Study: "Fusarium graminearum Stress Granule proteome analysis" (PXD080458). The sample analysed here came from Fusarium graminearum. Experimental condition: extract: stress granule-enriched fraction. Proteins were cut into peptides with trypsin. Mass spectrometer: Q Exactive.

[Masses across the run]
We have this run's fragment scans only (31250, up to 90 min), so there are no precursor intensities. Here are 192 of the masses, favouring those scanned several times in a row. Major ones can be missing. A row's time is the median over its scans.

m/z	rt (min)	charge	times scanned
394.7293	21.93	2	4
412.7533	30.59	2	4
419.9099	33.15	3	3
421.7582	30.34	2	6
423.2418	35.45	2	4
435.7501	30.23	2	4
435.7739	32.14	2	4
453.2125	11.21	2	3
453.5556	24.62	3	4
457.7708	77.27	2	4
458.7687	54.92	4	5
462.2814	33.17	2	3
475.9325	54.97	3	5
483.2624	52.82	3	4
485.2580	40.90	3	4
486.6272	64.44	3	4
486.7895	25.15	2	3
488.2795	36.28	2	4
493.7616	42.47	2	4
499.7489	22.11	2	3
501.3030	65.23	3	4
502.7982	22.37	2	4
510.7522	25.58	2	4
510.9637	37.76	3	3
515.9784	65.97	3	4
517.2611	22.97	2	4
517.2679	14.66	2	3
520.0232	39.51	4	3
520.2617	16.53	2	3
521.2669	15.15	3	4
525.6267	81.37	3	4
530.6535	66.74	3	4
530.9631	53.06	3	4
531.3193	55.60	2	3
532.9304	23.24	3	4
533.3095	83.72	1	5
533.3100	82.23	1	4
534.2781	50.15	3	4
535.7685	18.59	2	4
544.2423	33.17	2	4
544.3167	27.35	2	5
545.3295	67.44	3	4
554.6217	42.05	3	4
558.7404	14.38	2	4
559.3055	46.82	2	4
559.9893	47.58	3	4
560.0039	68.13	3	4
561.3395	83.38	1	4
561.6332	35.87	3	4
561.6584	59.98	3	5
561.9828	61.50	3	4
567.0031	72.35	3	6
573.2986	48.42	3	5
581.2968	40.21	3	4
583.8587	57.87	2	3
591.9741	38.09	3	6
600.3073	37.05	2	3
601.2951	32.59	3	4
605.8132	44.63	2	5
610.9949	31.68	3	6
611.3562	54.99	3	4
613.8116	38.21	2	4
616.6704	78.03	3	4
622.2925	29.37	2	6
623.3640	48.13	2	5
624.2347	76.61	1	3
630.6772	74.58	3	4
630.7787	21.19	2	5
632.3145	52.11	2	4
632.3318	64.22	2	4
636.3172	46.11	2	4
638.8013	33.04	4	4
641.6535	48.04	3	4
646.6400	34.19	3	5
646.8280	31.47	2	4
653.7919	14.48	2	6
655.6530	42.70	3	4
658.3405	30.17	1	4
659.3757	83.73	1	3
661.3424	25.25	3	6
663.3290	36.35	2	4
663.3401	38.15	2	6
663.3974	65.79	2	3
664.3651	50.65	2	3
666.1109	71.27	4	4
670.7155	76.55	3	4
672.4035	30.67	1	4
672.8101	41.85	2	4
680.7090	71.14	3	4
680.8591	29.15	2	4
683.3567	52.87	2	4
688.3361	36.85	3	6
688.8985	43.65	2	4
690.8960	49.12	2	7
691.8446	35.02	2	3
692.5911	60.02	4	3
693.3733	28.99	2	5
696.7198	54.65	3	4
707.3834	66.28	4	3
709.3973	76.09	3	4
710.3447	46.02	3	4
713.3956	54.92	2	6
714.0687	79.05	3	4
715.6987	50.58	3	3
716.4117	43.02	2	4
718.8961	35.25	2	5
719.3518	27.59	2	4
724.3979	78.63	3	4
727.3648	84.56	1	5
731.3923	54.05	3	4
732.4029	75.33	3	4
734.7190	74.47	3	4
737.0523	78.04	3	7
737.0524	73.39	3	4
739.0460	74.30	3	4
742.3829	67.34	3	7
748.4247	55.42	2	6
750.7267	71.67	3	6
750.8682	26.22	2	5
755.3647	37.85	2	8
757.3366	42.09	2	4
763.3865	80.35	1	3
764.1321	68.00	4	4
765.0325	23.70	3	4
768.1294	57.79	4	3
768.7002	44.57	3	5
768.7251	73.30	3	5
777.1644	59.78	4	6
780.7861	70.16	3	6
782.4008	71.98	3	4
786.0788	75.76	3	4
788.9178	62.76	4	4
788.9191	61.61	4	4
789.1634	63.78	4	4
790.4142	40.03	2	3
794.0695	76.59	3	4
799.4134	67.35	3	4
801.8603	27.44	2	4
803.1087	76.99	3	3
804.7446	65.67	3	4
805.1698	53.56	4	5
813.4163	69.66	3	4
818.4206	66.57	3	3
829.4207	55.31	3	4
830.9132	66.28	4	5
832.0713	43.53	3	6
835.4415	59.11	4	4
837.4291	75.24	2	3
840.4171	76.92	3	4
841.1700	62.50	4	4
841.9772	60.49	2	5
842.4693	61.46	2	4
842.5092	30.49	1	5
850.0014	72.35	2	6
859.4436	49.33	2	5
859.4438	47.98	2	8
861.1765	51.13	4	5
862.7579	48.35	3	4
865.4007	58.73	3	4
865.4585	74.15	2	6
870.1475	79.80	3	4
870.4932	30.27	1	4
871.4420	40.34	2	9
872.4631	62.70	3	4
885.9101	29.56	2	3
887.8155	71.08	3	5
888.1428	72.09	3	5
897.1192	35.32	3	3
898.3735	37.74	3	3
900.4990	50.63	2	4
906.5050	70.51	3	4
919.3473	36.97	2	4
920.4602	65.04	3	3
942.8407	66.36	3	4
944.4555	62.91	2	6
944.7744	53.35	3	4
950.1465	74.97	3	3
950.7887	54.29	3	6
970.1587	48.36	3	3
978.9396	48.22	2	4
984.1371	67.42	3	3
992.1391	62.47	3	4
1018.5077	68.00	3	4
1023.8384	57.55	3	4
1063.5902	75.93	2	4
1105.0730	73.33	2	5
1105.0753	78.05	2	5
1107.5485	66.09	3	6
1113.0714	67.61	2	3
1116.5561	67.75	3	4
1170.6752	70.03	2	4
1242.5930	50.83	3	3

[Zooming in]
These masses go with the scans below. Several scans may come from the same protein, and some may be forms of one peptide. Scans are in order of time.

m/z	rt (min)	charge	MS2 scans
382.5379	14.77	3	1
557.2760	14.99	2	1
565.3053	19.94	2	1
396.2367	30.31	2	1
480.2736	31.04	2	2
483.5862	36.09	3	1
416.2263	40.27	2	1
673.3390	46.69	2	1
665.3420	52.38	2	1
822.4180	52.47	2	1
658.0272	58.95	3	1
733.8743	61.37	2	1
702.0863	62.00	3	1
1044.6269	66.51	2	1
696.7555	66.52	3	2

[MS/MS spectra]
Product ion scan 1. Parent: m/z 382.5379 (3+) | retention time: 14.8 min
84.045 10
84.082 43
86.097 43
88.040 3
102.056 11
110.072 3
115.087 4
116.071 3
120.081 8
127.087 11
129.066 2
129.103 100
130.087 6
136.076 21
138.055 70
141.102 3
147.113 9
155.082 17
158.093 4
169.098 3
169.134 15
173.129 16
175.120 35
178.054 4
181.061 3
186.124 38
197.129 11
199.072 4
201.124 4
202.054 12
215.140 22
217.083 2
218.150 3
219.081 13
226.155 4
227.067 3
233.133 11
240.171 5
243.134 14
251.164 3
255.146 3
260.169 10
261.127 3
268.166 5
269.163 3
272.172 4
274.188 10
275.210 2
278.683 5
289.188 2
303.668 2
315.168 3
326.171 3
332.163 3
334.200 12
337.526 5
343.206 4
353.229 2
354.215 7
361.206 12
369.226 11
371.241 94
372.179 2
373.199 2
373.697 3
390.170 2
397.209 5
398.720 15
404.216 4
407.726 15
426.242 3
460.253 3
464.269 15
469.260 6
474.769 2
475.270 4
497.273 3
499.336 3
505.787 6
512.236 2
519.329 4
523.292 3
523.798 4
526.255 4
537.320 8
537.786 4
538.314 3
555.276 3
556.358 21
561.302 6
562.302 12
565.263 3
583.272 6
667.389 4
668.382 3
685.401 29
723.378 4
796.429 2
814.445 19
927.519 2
Sequence: AM(+15.99)LEEGKPVR, probability 0.99
Protein: Obg-like ATPase 1 (FUG_LOCUS452761, A0A2H3GIU2, Gibberella zeae)
Peak identities:
  371.241 y3+
  84.082 immonium K-NH3
  86.097 immonium L/I
  186.124 y3++
  175.120 y1+
  685.401 y6+
  556.358 y5+
  814.445 y7+
  155.082 b2-CH4SO+
  398.720 y7-H2O++
  407.726 y7++
  464.269 y8++
  219.081 b2+
  361.206 precursor-CH4SO+++
  334.200 y6-H2O++
  102.056 immonium E
  274.188 y2+
  84.045 immonium E-H2O
  354.215 y3-NH3+
  583.272 b6-CH4SO+
  505.787 y9-CH4SO++
  268.166 b3-CH4SO+
  278.683 y5++
  397.209 b4-CH4SO+
  537.786 y9++
  526.255 b5-CH4SO+
  343.206 y6++
  667.389 y6-H2O+
  158.093 y1-NH3+
  499.336 y4+
  315.168 internal EGK
  332.163 b3+
  353.229 y3-H2O+
  390.170 internal M(+15.99)LE
  372.179 internal LEE
  796.429 y7-H2O+

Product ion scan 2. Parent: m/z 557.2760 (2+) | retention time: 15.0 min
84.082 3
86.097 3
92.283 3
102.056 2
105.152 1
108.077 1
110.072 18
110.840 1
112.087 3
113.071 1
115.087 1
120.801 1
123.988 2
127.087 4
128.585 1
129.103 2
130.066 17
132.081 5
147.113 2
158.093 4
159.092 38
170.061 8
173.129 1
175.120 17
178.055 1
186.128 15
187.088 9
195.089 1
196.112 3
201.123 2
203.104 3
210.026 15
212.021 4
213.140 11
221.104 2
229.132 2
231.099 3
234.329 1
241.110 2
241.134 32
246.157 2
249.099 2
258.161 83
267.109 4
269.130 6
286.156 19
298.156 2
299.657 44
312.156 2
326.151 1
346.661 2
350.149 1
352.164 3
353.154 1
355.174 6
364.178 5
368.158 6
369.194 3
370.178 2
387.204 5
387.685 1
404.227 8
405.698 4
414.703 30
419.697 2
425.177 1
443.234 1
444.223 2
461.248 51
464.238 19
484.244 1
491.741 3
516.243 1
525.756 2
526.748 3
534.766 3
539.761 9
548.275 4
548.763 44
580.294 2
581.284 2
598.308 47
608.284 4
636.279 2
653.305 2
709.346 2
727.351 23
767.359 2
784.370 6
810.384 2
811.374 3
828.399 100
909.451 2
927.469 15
Sequence: WVTEHGGTAR, probability 0.99
Protein: Obg-like ATPase 1 (FUG_LOCUS452761, A0A2H3GIU2, Gibberella zeae)
Peak identities:
  828.399 y8+
  258.161 a2+
  461.248 y5+
  598.308 y6+
  548.763 precursor-NH3++
  299.657 y6++
  159.092 immonium W
  414.703 y8++
  727.351 y7+
  286.156 b2+
  464.238 y9++
  110.072 immonium H
  175.120 y1+
  927.469 y9+
  404.227 y4+
  355.174 y7-H2O++
  368.158 internal TEH
  364.178 y7++
  387.204 b3+
  548.275 precursor-H2O++
  405.698 y8-H2O++
  158.093 y1-NH3+
  267.109 internal EH
  231.099 internal TE
  112.087 immonium R-NH3
  203.104 internal TE-CO
  811.374 y8-NH3+
  369.194 b3-H2O+
  810.384 y8-H2O+
  581.284 y6-NH3+
  709.346 y7-H2O+
  229.132 y2-NH3+
  580.294 y6-H2O+
  653.305 b5+
  201.123 internal VT
  249.099 internal EH-H2O
  444.223 y5-NH3+
  246.157 y2+
  909.451 y9-H2O+
  346.661 b6-H2O++
  102.056 immonium E
  516.243 b4+
  443.234 y5-H2O+
  195.089 internal HG
  350.149 internal TEH-H2O
  425.177 internal TEHG
  173.129 internal VT-CO

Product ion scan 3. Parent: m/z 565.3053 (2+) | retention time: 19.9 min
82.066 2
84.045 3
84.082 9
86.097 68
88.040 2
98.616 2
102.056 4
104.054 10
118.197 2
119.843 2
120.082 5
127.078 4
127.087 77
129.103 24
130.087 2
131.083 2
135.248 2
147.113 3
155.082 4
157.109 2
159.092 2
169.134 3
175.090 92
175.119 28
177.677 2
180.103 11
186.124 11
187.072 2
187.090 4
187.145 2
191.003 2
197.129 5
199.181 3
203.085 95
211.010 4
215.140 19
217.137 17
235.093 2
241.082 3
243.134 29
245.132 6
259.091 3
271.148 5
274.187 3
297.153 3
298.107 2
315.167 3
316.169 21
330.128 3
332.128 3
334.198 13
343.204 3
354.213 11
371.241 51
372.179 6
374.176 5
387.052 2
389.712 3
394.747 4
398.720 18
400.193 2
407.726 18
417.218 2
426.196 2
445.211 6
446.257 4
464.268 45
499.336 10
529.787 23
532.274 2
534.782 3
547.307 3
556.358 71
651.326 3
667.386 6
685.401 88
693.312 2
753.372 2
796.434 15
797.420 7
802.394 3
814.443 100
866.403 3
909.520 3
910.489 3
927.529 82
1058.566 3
Relative to scan 1, the neutral mass is about 16.00 Da lighter. The peaks in common include that scan's y3+, y4+, y5+, y6+, y6++, y7+, y7++ and y8++. Moved by the same mass, divided by the ion's charge: scan 1's b2+ to 203.085, b3+ to 316.169, y9++ to 529.787.
Sequence: AMLEEGKPVR, probability 0.99
Protein: Obg-like ATPase 1 (FUG_LOCUS452761, A0A2H3GIU2, Gibberella zeae)
Peak identities:
  814.443 y7+
  203.085 b2+
  175.090 a2+
  685.401 y6+
  927.529 y8+
  556.358 y5+
  86.097 immonium L/I
  371.241 y3+
  464.268 y8++
  243.134 internal LE
  175.119 y1+
  529.787 y9++
  316.169 b3+
  215.140 internal LE-CO
  398.720 y7-H2O++
  407.726 y7++
  217.137 internal ML-CO
  796.434 y7-H2O+
  334.198 y6-H2O++
  186.124 internal GK
  354.213 y3-NH3+
  499.336 y4+
  104.054 immonium M
  84.082 immonium K-NH3
  797.420 y7-NH3+
  245.132 internal ML
  372.179 internal LEE
  445.211 b4+
  667.386 y6-H2O+
  374.176 internal MLE
  197.129 internal PV
  102.056 immonium E
  259.091 internal EE
  909.520 y8-H2O+
  84.045 immonium E-H2O
  274.187 y2+
  1058.566 y9+
  241.082 internal EE-H2O
  169.134 internal PV-CO
  343.204 y6++
  315.167 internal EGK
  157.109 y1-H2O+
  417.218 a4+
  187.072 internal EG

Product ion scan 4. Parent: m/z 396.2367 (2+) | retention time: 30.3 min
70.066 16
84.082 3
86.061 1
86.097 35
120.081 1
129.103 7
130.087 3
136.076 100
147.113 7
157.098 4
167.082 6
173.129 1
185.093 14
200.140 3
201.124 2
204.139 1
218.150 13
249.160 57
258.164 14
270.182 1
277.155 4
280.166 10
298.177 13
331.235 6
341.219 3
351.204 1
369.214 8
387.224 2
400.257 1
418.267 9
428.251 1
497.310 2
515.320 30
Sequence: YLPSIAK, probability 0.99
Protein: Obg-like ATPase 1 (FUG_LOCUS452761, A0A2H3GIU2, Gibberella zeae)
Peak identities:
  136.076 immonium Y
  249.160 a2+
  86.097 immonium L/I
  515.320 y5+
  70.066 immonium P
  185.093 internal PS
  258.164 y5++
  298.177 internal LPS
  218.150 y2+
  280.166 internal LPS-H2O
  418.267 y4+
  369.214 internal PSIA
  147.113 y1+
  129.103 y1-H2O+
  331.235 y3+
  167.082 internal PS-H2O
  277.155 b2+
  157.098 internal PS-CO
  84.082 immonium K-NH3
  130.087 y1-NH3+
  200.140 y2-H2O+
  497.310 y5-H2O+
  201.124 y2-NH3+
  400.257 y4-H2O+

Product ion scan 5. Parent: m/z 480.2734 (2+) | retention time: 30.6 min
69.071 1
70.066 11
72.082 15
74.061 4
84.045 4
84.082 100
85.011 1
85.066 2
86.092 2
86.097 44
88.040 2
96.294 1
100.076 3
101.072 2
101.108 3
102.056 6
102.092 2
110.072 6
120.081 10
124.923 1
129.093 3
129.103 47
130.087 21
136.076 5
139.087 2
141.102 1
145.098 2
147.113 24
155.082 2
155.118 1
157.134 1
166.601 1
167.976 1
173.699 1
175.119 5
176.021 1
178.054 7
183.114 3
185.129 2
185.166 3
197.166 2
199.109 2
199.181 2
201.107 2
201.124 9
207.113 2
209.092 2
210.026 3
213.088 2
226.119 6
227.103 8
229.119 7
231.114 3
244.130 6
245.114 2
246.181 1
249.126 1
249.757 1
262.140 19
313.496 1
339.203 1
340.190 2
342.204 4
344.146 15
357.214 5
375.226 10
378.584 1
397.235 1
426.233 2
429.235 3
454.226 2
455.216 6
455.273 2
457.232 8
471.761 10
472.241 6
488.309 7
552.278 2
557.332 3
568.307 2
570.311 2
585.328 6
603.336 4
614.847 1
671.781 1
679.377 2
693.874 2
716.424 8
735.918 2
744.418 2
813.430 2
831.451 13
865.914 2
Sequence: KDLDILDK, probability 0.99
Protein: Obg-like ATPase 1 (FUG_LOCUS452761, A0A2H3GIU2, Gibberella zeae)
Peak identities:
  84.082 immonium K-NH3
  129.103 y1-H2O+
  86.097 immonium L/I
  147.113 y1+
  130.087 y1-NH3+
  262.140 y2+
  344.146 internal DLD
  831.451 y7+
  471.761 precursor-NH3++
  375.226 y3+
  227.103 b2-NH3+
  457.232 internal DLDI
  716.424 y6+
  488.309 y4+
  455.216 b4-NH3+
  472.241 b4+
  244.130 b2+
  226.119 b2-H2O+
  585.328 b5+
  357.214 b3+
  342.204 internal LDI
  603.336 y5+
  557.332 a5+
  101.108 a1+
  88.040 immonium D
  813.430 b7+
  454.226 b4-H2O+
  568.307 b5-NH3+
  245.114 y2-NH3+
  340.190 b3-NH3+
  339.203 b3-H2O+

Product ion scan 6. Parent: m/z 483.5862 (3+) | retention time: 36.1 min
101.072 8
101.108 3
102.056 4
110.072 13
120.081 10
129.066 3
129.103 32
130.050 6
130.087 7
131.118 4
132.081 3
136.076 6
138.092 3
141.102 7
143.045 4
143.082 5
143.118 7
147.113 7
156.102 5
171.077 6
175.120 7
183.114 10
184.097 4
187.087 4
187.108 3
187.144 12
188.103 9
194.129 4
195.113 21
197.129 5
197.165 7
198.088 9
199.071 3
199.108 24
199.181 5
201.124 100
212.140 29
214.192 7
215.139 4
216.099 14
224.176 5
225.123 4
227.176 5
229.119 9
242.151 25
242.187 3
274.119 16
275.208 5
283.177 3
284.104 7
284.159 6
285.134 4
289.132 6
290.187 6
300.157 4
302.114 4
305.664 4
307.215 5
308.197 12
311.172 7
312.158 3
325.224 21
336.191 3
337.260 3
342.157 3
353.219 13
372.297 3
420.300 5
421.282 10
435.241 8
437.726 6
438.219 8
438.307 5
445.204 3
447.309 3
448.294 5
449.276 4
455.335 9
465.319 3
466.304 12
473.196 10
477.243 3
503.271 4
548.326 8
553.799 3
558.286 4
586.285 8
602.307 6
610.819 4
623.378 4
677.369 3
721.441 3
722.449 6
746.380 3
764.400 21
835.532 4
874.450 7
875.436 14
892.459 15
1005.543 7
Sequence: DLNTIQSELC(+57.02)KK, probability 0.99
Protein: Obg-like ATPase 1 (FUG_LOCUS452761, A0A2H3GIU2, Gibberella zeae)
Peak identities:
  201.124 a2+
  129.103 y1-H2O+
  764.400 y6+
  892.459 y7+
  875.436 y7-NH3+
  229.119 b2+
  438.219 y7-NH3++
  435.241 y3+
  548.326 y4+
  101.072 immonium Q
  1005.543 y8+
  130.087 y1-NH3+
  874.450 y7-H2O+
  147.113 y1+
  602.307 y10-NH3++
  437.726 y7-H2O++
  275.208 y2+
  610.819 y10++
  503.271 y8++
  102.056 immonium E
  677.369 y5+
  101.108 immonium K
  553.799 y9++

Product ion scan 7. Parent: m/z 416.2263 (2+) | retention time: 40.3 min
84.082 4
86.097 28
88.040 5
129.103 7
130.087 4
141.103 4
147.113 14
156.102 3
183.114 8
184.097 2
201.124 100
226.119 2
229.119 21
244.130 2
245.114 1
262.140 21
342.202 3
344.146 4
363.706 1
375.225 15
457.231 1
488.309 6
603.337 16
Relative to scan 5, this peptide measures about 128.09 Da lighter. Recurring here: scan 5's y1+, y2+, y3+, y4+ and y5+. Moved by the same mass: scan 5's b3+ to 229.119 (b2+ here), b4+ to 344.146 (b3+ here), b5+ to 457.231 (b4+ here).
Sequence: DLDILDK, probability 0.99
Protein: Obg-like ATPase 1 (FUG_LOCUS452761, A0A2H3GIU2, Gibberella zeae)
Peak identities:
  201.124 a2+
  86.097 immonium L/I
  262.140 y2+
  229.119 b2+
  603.337 y5+
  375.225 y3+
  147.113 y1+
  129.103 y1-H2O+
  488.309 y4+
  88.040 a1+
  344.146 b3+
  130.087 y1-NH3+
  84.082 immonium K-NH3
  342.202 internal LDI
  244.130 y2-H2O+
  457.231 b4+
  245.114 y2-NH3+

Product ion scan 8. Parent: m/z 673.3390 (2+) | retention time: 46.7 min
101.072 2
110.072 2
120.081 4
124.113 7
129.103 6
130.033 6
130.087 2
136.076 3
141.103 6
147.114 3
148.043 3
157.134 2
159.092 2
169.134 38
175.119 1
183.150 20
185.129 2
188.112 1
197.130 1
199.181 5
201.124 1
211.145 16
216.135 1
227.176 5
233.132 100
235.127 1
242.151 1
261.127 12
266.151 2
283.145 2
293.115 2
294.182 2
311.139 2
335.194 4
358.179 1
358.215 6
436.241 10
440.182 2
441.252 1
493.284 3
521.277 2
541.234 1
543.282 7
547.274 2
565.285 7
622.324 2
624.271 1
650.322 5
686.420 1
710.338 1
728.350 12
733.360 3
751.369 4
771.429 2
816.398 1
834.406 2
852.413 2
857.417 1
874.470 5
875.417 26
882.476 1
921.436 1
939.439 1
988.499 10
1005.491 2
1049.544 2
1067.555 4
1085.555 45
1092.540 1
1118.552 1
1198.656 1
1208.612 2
Sequence: M(+15.99)LPLFYETTSK, probability 0.99
Protein: Obg-like ATPase 1 (FUG_LOCUS452761, A0A2H3GIU2, Gibberella zeae)
Peak identities:
  233.132 a2+
  1085.555 y9+
  875.417 y7+
  183.150 internal LP-CO
  211.145 internal LP
  728.350 y6+
  261.127 b2+
  988.499 y8+
  436.241 y4+
  543.282 y9++
  565.285 y5+
  358.215 internal PLF
  129.103 y1-H2O+
  650.322 internal PLFYE
  120.081 immonium F
  335.194 y3+
  1067.555 y9-H2O+
  751.369 internal PLFYET
  136.076 immonium Y
  147.114 y1+
  293.115 internal YE
  283.145 y5++
  130.087 y1-NH3+
  294.182 b3-CH4SO+
  547.274 y5-H2O+
  440.182 internal FYE
  311.139 internal FY
  521.277 internal PLFY
  197.130 b2-CH4SO+
  358.179 b3+
  216.135 y2-H2O+
  710.338 y6-H2O+
  541.234 internal FYET
  857.417 y7-H2O+

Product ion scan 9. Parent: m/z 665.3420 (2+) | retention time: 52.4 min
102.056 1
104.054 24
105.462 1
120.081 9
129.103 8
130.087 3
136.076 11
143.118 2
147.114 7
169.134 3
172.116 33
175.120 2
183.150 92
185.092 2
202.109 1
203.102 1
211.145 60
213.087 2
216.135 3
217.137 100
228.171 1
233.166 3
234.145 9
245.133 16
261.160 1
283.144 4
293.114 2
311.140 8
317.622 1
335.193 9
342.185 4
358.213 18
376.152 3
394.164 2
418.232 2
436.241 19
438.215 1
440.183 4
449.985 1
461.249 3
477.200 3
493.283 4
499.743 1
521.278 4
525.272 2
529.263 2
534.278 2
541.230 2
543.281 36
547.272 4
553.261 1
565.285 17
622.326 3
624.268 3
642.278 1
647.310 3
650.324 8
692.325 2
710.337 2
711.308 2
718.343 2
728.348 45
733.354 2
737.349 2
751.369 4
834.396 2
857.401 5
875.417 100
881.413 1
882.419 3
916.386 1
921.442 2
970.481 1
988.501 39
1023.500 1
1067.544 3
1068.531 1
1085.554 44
Relative to scan 8, the neutral mass is about 15.99 Da lighter. Shared peaks include that scan's y4+, y5+, y5++, y6+, y7+, y8+, y9+ and y9++. Shifted by that mass: scan 8's b2+ to 245.133, b3+ to 342.185.
Sequence: MLPLFYETTSK, probability 0.99
Protein: Obg-like ATPase 1 (FUG_LOCUS452761, A0A2H3GIU2, Gibberella zeae)
Peak identities:
  217.137 a2+
  875.417 y7+
  183.150 internal LP-CO
  211.145 internal LP
  728.348 y6+
  1085.554 y9+
  988.501 y8+
  543.281 y9++
  104.054 immonium M
  436.241 y4+
  358.213 internal PLF
  565.285 y5+
  245.133 b2+
  136.076 immonium Y
  120.081 immonium F
  234.145 y2+
  335.193 y3+
  129.103 y1-H2O+
  650.324 internal PLFYE
  311.140 internal FY
  147.114 y1+
  857.401 y7-H2O+
  521.278 internal PLFY
  283.144 y5++
  440.183 internal FYE
  751.369 internal PLFYET
  547.272 y5-H2O+
  342.185 b3+
  130.087 y1-NH3+
  376.152 internal YET-H2O
  1067.544 y9-H2O+
  216.135 y2-H2O+
  233.166 internal LF-CO
  418.232 y4-H2O+
  293.114 internal YE
  541.230 internal FYET
  185.092 internal TT-H2O
  710.337 y6-H2O+
  394.164 internal YET
  534.278 y9-H2O++
  1068.531 y9-NH3+
  261.160 internal LF
  203.102 internal TT
  438.215 y7++
  102.056 immonium E

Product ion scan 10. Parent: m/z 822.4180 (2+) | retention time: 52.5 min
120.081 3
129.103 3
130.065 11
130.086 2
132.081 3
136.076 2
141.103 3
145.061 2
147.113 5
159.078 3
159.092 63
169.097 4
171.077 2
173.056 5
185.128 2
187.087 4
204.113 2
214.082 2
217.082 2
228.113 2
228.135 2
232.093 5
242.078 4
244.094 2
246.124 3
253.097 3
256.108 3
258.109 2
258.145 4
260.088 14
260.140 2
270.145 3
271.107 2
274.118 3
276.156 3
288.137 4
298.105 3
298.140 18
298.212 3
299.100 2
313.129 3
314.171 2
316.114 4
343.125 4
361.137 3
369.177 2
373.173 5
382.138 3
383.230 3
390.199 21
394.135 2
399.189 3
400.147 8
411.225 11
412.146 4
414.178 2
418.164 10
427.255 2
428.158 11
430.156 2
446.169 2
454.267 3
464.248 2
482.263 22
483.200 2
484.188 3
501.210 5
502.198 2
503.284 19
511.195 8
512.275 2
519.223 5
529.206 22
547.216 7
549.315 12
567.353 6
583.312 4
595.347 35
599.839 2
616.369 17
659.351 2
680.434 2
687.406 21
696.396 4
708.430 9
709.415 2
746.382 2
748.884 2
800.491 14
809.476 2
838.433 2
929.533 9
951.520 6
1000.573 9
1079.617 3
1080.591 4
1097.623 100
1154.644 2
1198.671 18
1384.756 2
Sequence: DGSWTPAEIALINEK, probability 0.99
Protein: Obg-like ATPase 1 (FUG_LOCUS452761, A0A2H3GIU2, Gibberella zeae)
Peak identities:
  1097.623 y10+
  159.092 immonium W
  595.347 internal PAEIAL
  529.206 b5-H2O+
  482.263 internal PAEIA
  390.199 y3+
  687.406 y6+
  503.284 y4+
  1198.671 y11+
  298.140 internal PAE
  616.369 y5+
  260.088 b3+
  800.491 y7+
  549.315 y10++
  428.158 b4-H2O+
  411.225 internal PAEI
  1000.573 y9+
  929.533 y8+
  547.216 b5+
  373.173 y3-NH3+
  519.223 a5+
  147.113 y1+
  232.093 a3+
  173.056 b2+
  169.097 internal PA
  288.137 internal WT
  1080.591 y10-NH3+
  242.078 b3-H2O+
  258.145 y2-H2O+
  1079.617 y10-H2O+
  141.103 internal PA-CO
  276.156 y2+
  298.212 internal IAL
  274.118 internal SW
  129.103 y1-H2O+
  256.108 internal SW-H2O
  270.145 internal TPA
  399.189 internal TPAE
  246.124 internal SW-CO
  427.255 internal EIAL
  260.140 internal WT-CO
  145.061 a2+
  244.094 internal NE
  185.128 internal IA
  599.839 y11++
  314.171 internal AEI
  446.169 b4+
  1384.756 y12+
  228.135 internal IN
  130.086 y1-NH3+

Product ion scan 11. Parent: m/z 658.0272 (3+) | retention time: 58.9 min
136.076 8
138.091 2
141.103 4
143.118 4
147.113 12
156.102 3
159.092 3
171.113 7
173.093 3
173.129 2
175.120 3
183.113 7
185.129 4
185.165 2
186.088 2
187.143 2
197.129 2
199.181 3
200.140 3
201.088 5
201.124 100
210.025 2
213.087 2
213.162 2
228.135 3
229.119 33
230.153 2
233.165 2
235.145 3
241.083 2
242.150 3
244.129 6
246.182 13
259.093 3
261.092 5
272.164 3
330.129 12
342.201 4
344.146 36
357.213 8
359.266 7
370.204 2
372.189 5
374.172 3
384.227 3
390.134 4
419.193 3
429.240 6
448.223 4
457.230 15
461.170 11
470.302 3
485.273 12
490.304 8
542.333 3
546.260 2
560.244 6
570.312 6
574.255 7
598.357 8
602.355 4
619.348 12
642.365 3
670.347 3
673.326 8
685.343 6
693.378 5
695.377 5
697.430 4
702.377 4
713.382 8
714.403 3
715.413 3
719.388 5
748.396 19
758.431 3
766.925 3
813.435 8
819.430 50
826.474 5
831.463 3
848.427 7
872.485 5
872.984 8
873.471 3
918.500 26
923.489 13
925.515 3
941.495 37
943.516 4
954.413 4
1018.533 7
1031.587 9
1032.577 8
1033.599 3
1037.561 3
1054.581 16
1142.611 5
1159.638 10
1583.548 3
Relative to scan 7, the neutral mass is about 1140.62 Da heavier. Shared peaks include scan 7's b2+, b3+, b4+ and y1+.
Sequence: DLDILDKQIVAEEMIVK, probability 0.99
Protein: Obg-like ATPase 1 (FUG_LOCUS452761, A0A2H3GIU2, Gibberella zeae)
Peak identities:
  201.124 a2+
  819.430 y7+
  941.495 b8+
  344.146 b3+
  229.119 b2+
  918.500 y8+
  748.396 y6+
  1054.581 b9+
  457.230 b4+
  923.489 b8-H2O+
  246.182 y2+
  147.113 y1+
  330.129 internal AEE
  485.273 internal LDKQ
  619.348 y5+
  461.170 internal AEEM
  1159.638 y10+
  1031.587 y9+
  813.435 b7+
  872.984 y15++ M+1
  490.304 y4+
  357.213 internal LDK
  359.266 y3+
  171.113 internal VA
  244.129 internal DK
  685.343 b6+
  570.312 b5+
  201.088 internal AE
  261.092 internal EM
  693.378 y12-NH3++
  372.189 internal DKQ
  872.485 y15++
  1142.611 y10-NH3+
  342.201 internal LDI
  143.118 internal VA-CO
  390.134 internal EEM
  470.302 internal ILDK
  758.431 y13++
  1037.561 b9-NH3+
  259.093 internal EE
  242.150 internal QI
  173.093 internal AE-CO
  185.165 internal IV-CO
  241.083 internal EE-H2O
  213.162 internal IV

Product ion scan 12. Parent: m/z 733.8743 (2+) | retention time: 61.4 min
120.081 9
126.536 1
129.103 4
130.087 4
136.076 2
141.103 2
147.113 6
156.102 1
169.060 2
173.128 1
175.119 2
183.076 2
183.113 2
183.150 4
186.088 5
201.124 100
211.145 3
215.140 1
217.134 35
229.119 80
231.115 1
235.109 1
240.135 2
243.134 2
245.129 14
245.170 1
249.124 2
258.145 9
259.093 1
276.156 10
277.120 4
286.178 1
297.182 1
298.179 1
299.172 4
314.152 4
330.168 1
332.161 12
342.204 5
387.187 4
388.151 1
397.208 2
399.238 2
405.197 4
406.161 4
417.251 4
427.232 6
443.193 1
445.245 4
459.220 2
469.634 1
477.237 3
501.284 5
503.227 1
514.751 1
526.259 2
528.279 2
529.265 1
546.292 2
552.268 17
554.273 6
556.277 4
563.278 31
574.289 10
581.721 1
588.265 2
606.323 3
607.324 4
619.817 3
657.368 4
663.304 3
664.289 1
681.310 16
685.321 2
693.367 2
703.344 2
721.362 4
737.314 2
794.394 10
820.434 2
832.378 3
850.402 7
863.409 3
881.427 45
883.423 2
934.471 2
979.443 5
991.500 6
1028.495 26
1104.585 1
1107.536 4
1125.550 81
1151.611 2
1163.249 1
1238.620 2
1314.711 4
Sequence: DIIPFSIEFEEK, probability 0.99
Protein: Obg-like ATPase 1 (FUG_LOCUS452761, A0A2H3GIU2, Gibberella zeae)
Peak identities:
  201.124 a2+
  1125.550 y9+
  229.119 b2+
  881.427 y7+
  217.134 internal PF-CO
  563.278 y9++
  1028.495 y8+
  552.268 y4+
  681.310 y5+
  245.129 internal PF
  332.161 internal PFS
  794.394 y6+
  574.289 internal PFSIE
  276.156 y2+
  120.081 immonium F
  258.145 y2-H2O+
  147.113 y1+
  554.273 y9-H2O++
  342.204 b3+
  129.103 y1-H2O+
  277.120 internal EF
  1107.536 y9-H2O+
  387.187 y3-H2O+
  314.152 internal PFS-H2O
  405.197 y3+
  130.087 y1-NH3+
  406.161 internal EFE
  445.245 internal IPFS
  183.150 internal IP-CO
  721.362 internal PFSIEF
  211.145 internal IP
  863.409 y7-H2O+
  619.817 y10++
  663.304 y5-H2O+
  477.237 internal FSIE
  249.124 internal EF-CO
  243.134 internal IE
  388.151 internal EFE-H2O
  259.093 internal EE
  235.109 internal FS
  330.168 internal SIE
  514.751 y8++
  664.289 y5-NH3+
  215.140 internal IE-CO
Probable co-eluting peptide: GQILVFTQPLIGNYGVPSAAR, charge 3, m/z 734.41; its peaks: y1+ 175.119, b2+ 186.088, b3+ 299.172, y7+ 657.368, y8+ 820.434, y9+ 934.471, y10+ 991.500, y11+ 1104.585, y13+ 1314.711

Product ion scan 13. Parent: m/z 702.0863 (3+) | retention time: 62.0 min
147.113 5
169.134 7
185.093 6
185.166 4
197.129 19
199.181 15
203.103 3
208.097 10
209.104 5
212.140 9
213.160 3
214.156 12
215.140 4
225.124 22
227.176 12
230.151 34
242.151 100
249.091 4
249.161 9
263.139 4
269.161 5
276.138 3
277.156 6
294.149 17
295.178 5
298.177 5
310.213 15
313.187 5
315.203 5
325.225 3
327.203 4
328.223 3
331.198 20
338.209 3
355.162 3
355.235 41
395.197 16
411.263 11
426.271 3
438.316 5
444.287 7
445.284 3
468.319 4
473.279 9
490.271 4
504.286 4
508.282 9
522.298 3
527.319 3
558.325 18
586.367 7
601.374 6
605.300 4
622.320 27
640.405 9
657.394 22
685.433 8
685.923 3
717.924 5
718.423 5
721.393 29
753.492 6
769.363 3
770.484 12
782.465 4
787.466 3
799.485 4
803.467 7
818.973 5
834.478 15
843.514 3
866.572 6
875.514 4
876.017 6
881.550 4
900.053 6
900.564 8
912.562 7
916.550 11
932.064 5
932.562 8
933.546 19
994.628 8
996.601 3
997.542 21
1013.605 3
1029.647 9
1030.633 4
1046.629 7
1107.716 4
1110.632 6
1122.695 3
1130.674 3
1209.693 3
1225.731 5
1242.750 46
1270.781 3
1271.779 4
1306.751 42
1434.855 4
Sequence: IQLITTKPVIYLVNLTM(+15.99)K, probability 0.99
Protein: Obg-like ATPase 1 (FUG_LOCUS452761, A0A2H3GIU2, Gibberella zeae)
Peak identities:
  242.151 b2+
  1242.750 y11-CH4SO+
  1306.751 y11+
  355.235 b3+
  230.151 y2-CH4SO+
  721.393 y6+
  622.320 y5+
  225.124 b2-NH3+
  657.394 y6-CH4SO+
  997.542 y8+
  331.198 y3-CH4SO+
  197.129 internal PV
  933.546 y8-CH4SO+
  558.325 y5-CH4SO+
  294.149 y2+
  395.197 y3+
  199.181 internal LI-CO
  310.213 internal PVI
  834.478 y7+
  214.156 a2+
  227.176 internal LI
  770.484 y7-CH4SO+
  249.161 internal IY-CO
  508.282 y4+
  473.279 internal PVIY
  932.562 y16++ M+1
  994.628 b9+
  685.433 internal PVIYLV
  1046.629 y9-CH4SO+
  169.134 internal PV-CO
  876.017 y15++ M+1
  277.156 internal IY
  1110.632 y9+
  185.093 internal TT-H2O
  900.053 y16-CH4SO++
  718.423 y12++ M+1
  147.113 y1+
  932.064 y16++
  818.973 y14++
  717.924 y12++
  215.140 internal IT
  605.300 y5-NH3+
  1107.716 b10+
  185.166 internal VI-CO
  1271.779 b11+ M+1
  875.514 y15++
  327.203 internal TKP
  468.319 b4+
  1434.855 y12+
  249.091 internal TM(+15.99)
  490.271 y4-H2O+
  325.225 internal KPV
  328.223 internal LIT
  1270.781 b11+
  426.271 internal TKPV
  843.514 y15-CH4SO++
  338.209 b3-NH3+
  276.138 y2-H2O+
  1209.693 y10+
  685.923 y12-CH4SO++
  213.160 internal VI
  203.103 internal TT

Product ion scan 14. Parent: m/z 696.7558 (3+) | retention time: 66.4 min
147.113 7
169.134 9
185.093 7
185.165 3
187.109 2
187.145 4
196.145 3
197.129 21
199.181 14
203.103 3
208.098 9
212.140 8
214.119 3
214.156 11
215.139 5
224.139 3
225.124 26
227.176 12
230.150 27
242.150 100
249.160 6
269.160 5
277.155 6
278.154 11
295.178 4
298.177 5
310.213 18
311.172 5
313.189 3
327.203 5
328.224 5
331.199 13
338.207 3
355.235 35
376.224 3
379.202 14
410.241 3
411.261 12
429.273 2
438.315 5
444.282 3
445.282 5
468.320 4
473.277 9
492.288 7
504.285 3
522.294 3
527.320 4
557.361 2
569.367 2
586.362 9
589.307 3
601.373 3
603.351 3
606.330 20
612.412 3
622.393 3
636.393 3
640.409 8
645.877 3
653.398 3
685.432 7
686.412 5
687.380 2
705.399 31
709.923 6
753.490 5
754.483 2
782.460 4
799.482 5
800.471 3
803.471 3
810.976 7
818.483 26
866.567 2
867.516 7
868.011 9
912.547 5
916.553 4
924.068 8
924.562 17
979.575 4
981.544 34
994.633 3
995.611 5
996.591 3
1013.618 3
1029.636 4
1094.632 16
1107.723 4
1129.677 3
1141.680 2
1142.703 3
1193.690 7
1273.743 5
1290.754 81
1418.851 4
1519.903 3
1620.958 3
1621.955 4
Against scan 13, the neutral mass is about 15.99 Da lighter. Shared peaks include scan 13's b2+, b3+, b4+, b9+, b10+ and y1+. Moved by the same mass: scan 13's y2+ to 278.154, y3+ to 379.202, y4+ to 492.288, y5+ to 606.330, y6+ to 705.399.
Sequence: IQLITTKPVIYLVNLTMK, probability 0.99
Protein: Obg-like ATPase 1 (FUG_LOCUS452761, A0A2H3GIU2, Gibberella zeae)
Peak identities:
  242.150 b2+
  1290.754 y11+
  355.235 b3+
  981.544 y8+
  705.399 y6+
  230.150 internal TK
  818.483 y7+
  225.124 b2-NH3+
  197.129 internal PV
  606.330 y5+
  310.213 internal PVI
  924.562 y16++ M+1
  1094.632 y9+
  379.202 y3+
  199.181 internal LI-CO
  331.199 internal TTK
  227.176 internal LI
  278.154 y2+
  214.156 a2+
  169.134 internal PV-CO
  868.011 y15++ M+1
  473.277 internal PVIY
  586.362 internal PVIYL
  212.140 internal TK-H2O
  924.068 y16++
  685.432 internal PVIYLV
  185.093 internal TT-H2O
  867.516 y15++
  1193.690 y10+
  147.113 y1+
  810.976 y14++
  492.288 y4+
  249.160 internal IY-CO
  277.155 internal IY
  709.923 y12++
  327.203 internal TKP
  215.139 internal IT
  328.224 internal LIT
  187.145 internal IT-CO
  1621.955 y14+ M+1
  979.575 y17-NH3++
  468.320 b4+
  1418.851 y12+
  1107.723 b10+
  645.877 y11++
  994.633 b9+
  214.119 internal VN
  800.471 y7-H2O+
  313.189 internal TTK-H2O
  224.139 b2-H2O+
  1620.958 y14+
  444.282 internal ITTK
  1519.903 y13+
  338.207 b3-NH3+
  203.103 internal TT
  376.224 internal VIY
  589.307 y5-NH3+
  429.273 internal LITT
  569.367 b5+

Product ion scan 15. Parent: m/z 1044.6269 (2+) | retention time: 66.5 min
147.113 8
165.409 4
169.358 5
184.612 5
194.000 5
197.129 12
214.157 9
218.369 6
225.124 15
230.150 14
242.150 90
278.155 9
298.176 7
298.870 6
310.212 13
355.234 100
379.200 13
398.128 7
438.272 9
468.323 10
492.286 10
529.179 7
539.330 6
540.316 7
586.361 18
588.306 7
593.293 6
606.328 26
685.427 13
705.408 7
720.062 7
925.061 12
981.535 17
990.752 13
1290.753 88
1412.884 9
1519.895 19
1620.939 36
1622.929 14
The same neutral mass as scan 14, at another charge and at about the same time. Recurring here: scan 14's y2+, y3+, y4+, y5+, y8+, y11+, y13+ and y14+.
Sequence: IQLITTKPVIYLVNLTMK, probability 0.99
Protein: Obg-like ATPase 1 (FUG_LOCUS452761, A0A2H3GIU2, Gibberella zeae)
Peak identities:
  355.234 b3+
  242.150 b2+
  1290.753 y11+
  1620.939 y14+
  606.328 y5+
  1519.895 y13+
  586.361 internal PVIYL
  981.535 y8+
  225.124 b2-NH3+
  230.150 internal TK
  310.212 internal PVI
  685.427 internal PVIYLV
  379.200 y3+
  197.129 internal PV
  468.323 b4+
  492.286 y4+
  278.155 y2+
  214.157 a2+
  147.113 y1+

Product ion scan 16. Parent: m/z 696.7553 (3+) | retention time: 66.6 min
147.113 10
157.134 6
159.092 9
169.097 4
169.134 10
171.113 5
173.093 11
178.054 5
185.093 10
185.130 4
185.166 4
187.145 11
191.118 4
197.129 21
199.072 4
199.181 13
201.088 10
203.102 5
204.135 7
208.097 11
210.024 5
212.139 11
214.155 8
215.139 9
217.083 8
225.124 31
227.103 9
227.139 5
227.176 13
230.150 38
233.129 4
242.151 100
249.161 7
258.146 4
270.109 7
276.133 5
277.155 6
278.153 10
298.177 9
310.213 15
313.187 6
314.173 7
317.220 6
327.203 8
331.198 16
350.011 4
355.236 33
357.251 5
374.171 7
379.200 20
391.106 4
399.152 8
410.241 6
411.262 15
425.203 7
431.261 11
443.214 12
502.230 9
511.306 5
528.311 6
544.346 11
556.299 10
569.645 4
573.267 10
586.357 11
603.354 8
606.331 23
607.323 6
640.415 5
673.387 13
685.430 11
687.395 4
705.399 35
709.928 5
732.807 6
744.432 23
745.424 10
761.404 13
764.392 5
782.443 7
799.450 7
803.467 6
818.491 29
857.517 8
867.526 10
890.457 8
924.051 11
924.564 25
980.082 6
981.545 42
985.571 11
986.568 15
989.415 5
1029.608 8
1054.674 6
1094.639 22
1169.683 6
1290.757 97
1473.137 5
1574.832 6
The same precursor as scan 14 and at about the same time. Recurring here: scan 14's y6+, y7+, y8+, y9+, y11+, y12++, y15++ and y16++.
Sequence: IQLITTKPVIYLVNLTMK, probability 0.99
Protein: Obg-like ATPase 1 (FUG_LOCUS452761, A0A2H3GIU2, Gibberella zeae)
Peak identities:
  242.151 b2+
  1290.757 y11+
  981.545 y8+
  230.150 internal TK
  705.399 y6+
  355.236 b3+
  225.124 b2-NH3+
  818.491 y7+
  606.331 y5+
  1094.639 y9+
  197.129 internal PV
  379.200 y3+
  331.198 internal TTK
  310.213 internal PVI
  199.181 internal LI-CO
  227.176 internal LI
  685.430 internal PVIYLV
  187.145 internal IT-CO
  212.139 internal TK-H2O
  924.051 y16++
  147.113 y1+
  185.093 internal TT-H2O
  169.134 internal PV-CO
  278.153 y2+
  867.526 y15++
  215.139 internal IT
  214.155 a2+
  327.203 internal TKP
  249.161 internal IY-CO
  313.187 internal TTK-H2O
  277.155 internal IY
  203.102 internal TT
  709.928 y12++
  687.395 y6-H2O+

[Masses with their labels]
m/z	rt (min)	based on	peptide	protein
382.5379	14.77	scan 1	AM(+15.99)LEEGKPVR	Obg-like ATPase 1 (A0A2H3GIU2)
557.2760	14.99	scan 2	WVTEHGGTAR	Obg-like ATPase 1 (A0A2H3GIU2)
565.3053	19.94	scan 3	AMLEEGKPVR	Obg-like ATPase 1 (A0A2H3GIU2)
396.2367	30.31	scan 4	YLPSIAK	Obg-like ATPase 1 (A0A2H3GIU2)
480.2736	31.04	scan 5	KDLDILDK	Obg-like ATPase 1 (A0A2H3GIU2)
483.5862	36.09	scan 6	DLNTIQSELC(+57.02)KK	Obg-like ATPase 1 (A0A2H3GIU2)
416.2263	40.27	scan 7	DLDILDK	Obg-like ATPase 1 (A0A2H3GIU2)
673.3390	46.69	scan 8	M(+15.99)LPLFYETTSK	Obg-like ATPase 1 (A0A2H3GIU2)
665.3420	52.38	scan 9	MLPLFYETTSK	Obg-like ATPase 1 (A0A2H3GIU2)
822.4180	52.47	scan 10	DGSWTPAEIALINEK	Obg-like ATPase 1 (A0A2H3GIU2)
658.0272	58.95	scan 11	DLDILDKQIVAEEMIVK	Obg-like ATPase 1 (A0A2H3GIU2)
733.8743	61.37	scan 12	DIIPFSIEFEEK	Obg-like ATPase 1 (A0A2H3GIU2)
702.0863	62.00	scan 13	IQLITTKPVIYLVNLTM(+15.99)K	Obg-like ATPase 1 (A0A2H3GIU2)
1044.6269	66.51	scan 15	IQLITTKPVIYLVNLTMK	Obg-like ATPase 1 (A0A2H3GIU2)
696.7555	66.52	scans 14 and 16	IQLITTKPVIYLVNLTMK	Obg-like ATPase 1 (A0A2H3GIU2)

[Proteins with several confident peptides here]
- Scans 1, 2, 3, 4, 5, 6, 7, 8, 9, 10, 11, 12, 13, 14, 15 and 16: 11 peptides of Obg-like ATPase 1 (FUG_LOCUS452761, A0A2H3GIU2, Gibberella zeae). These scans cover residues 144-172, 180-190, 193-235 and 244-272 of its 401 residues.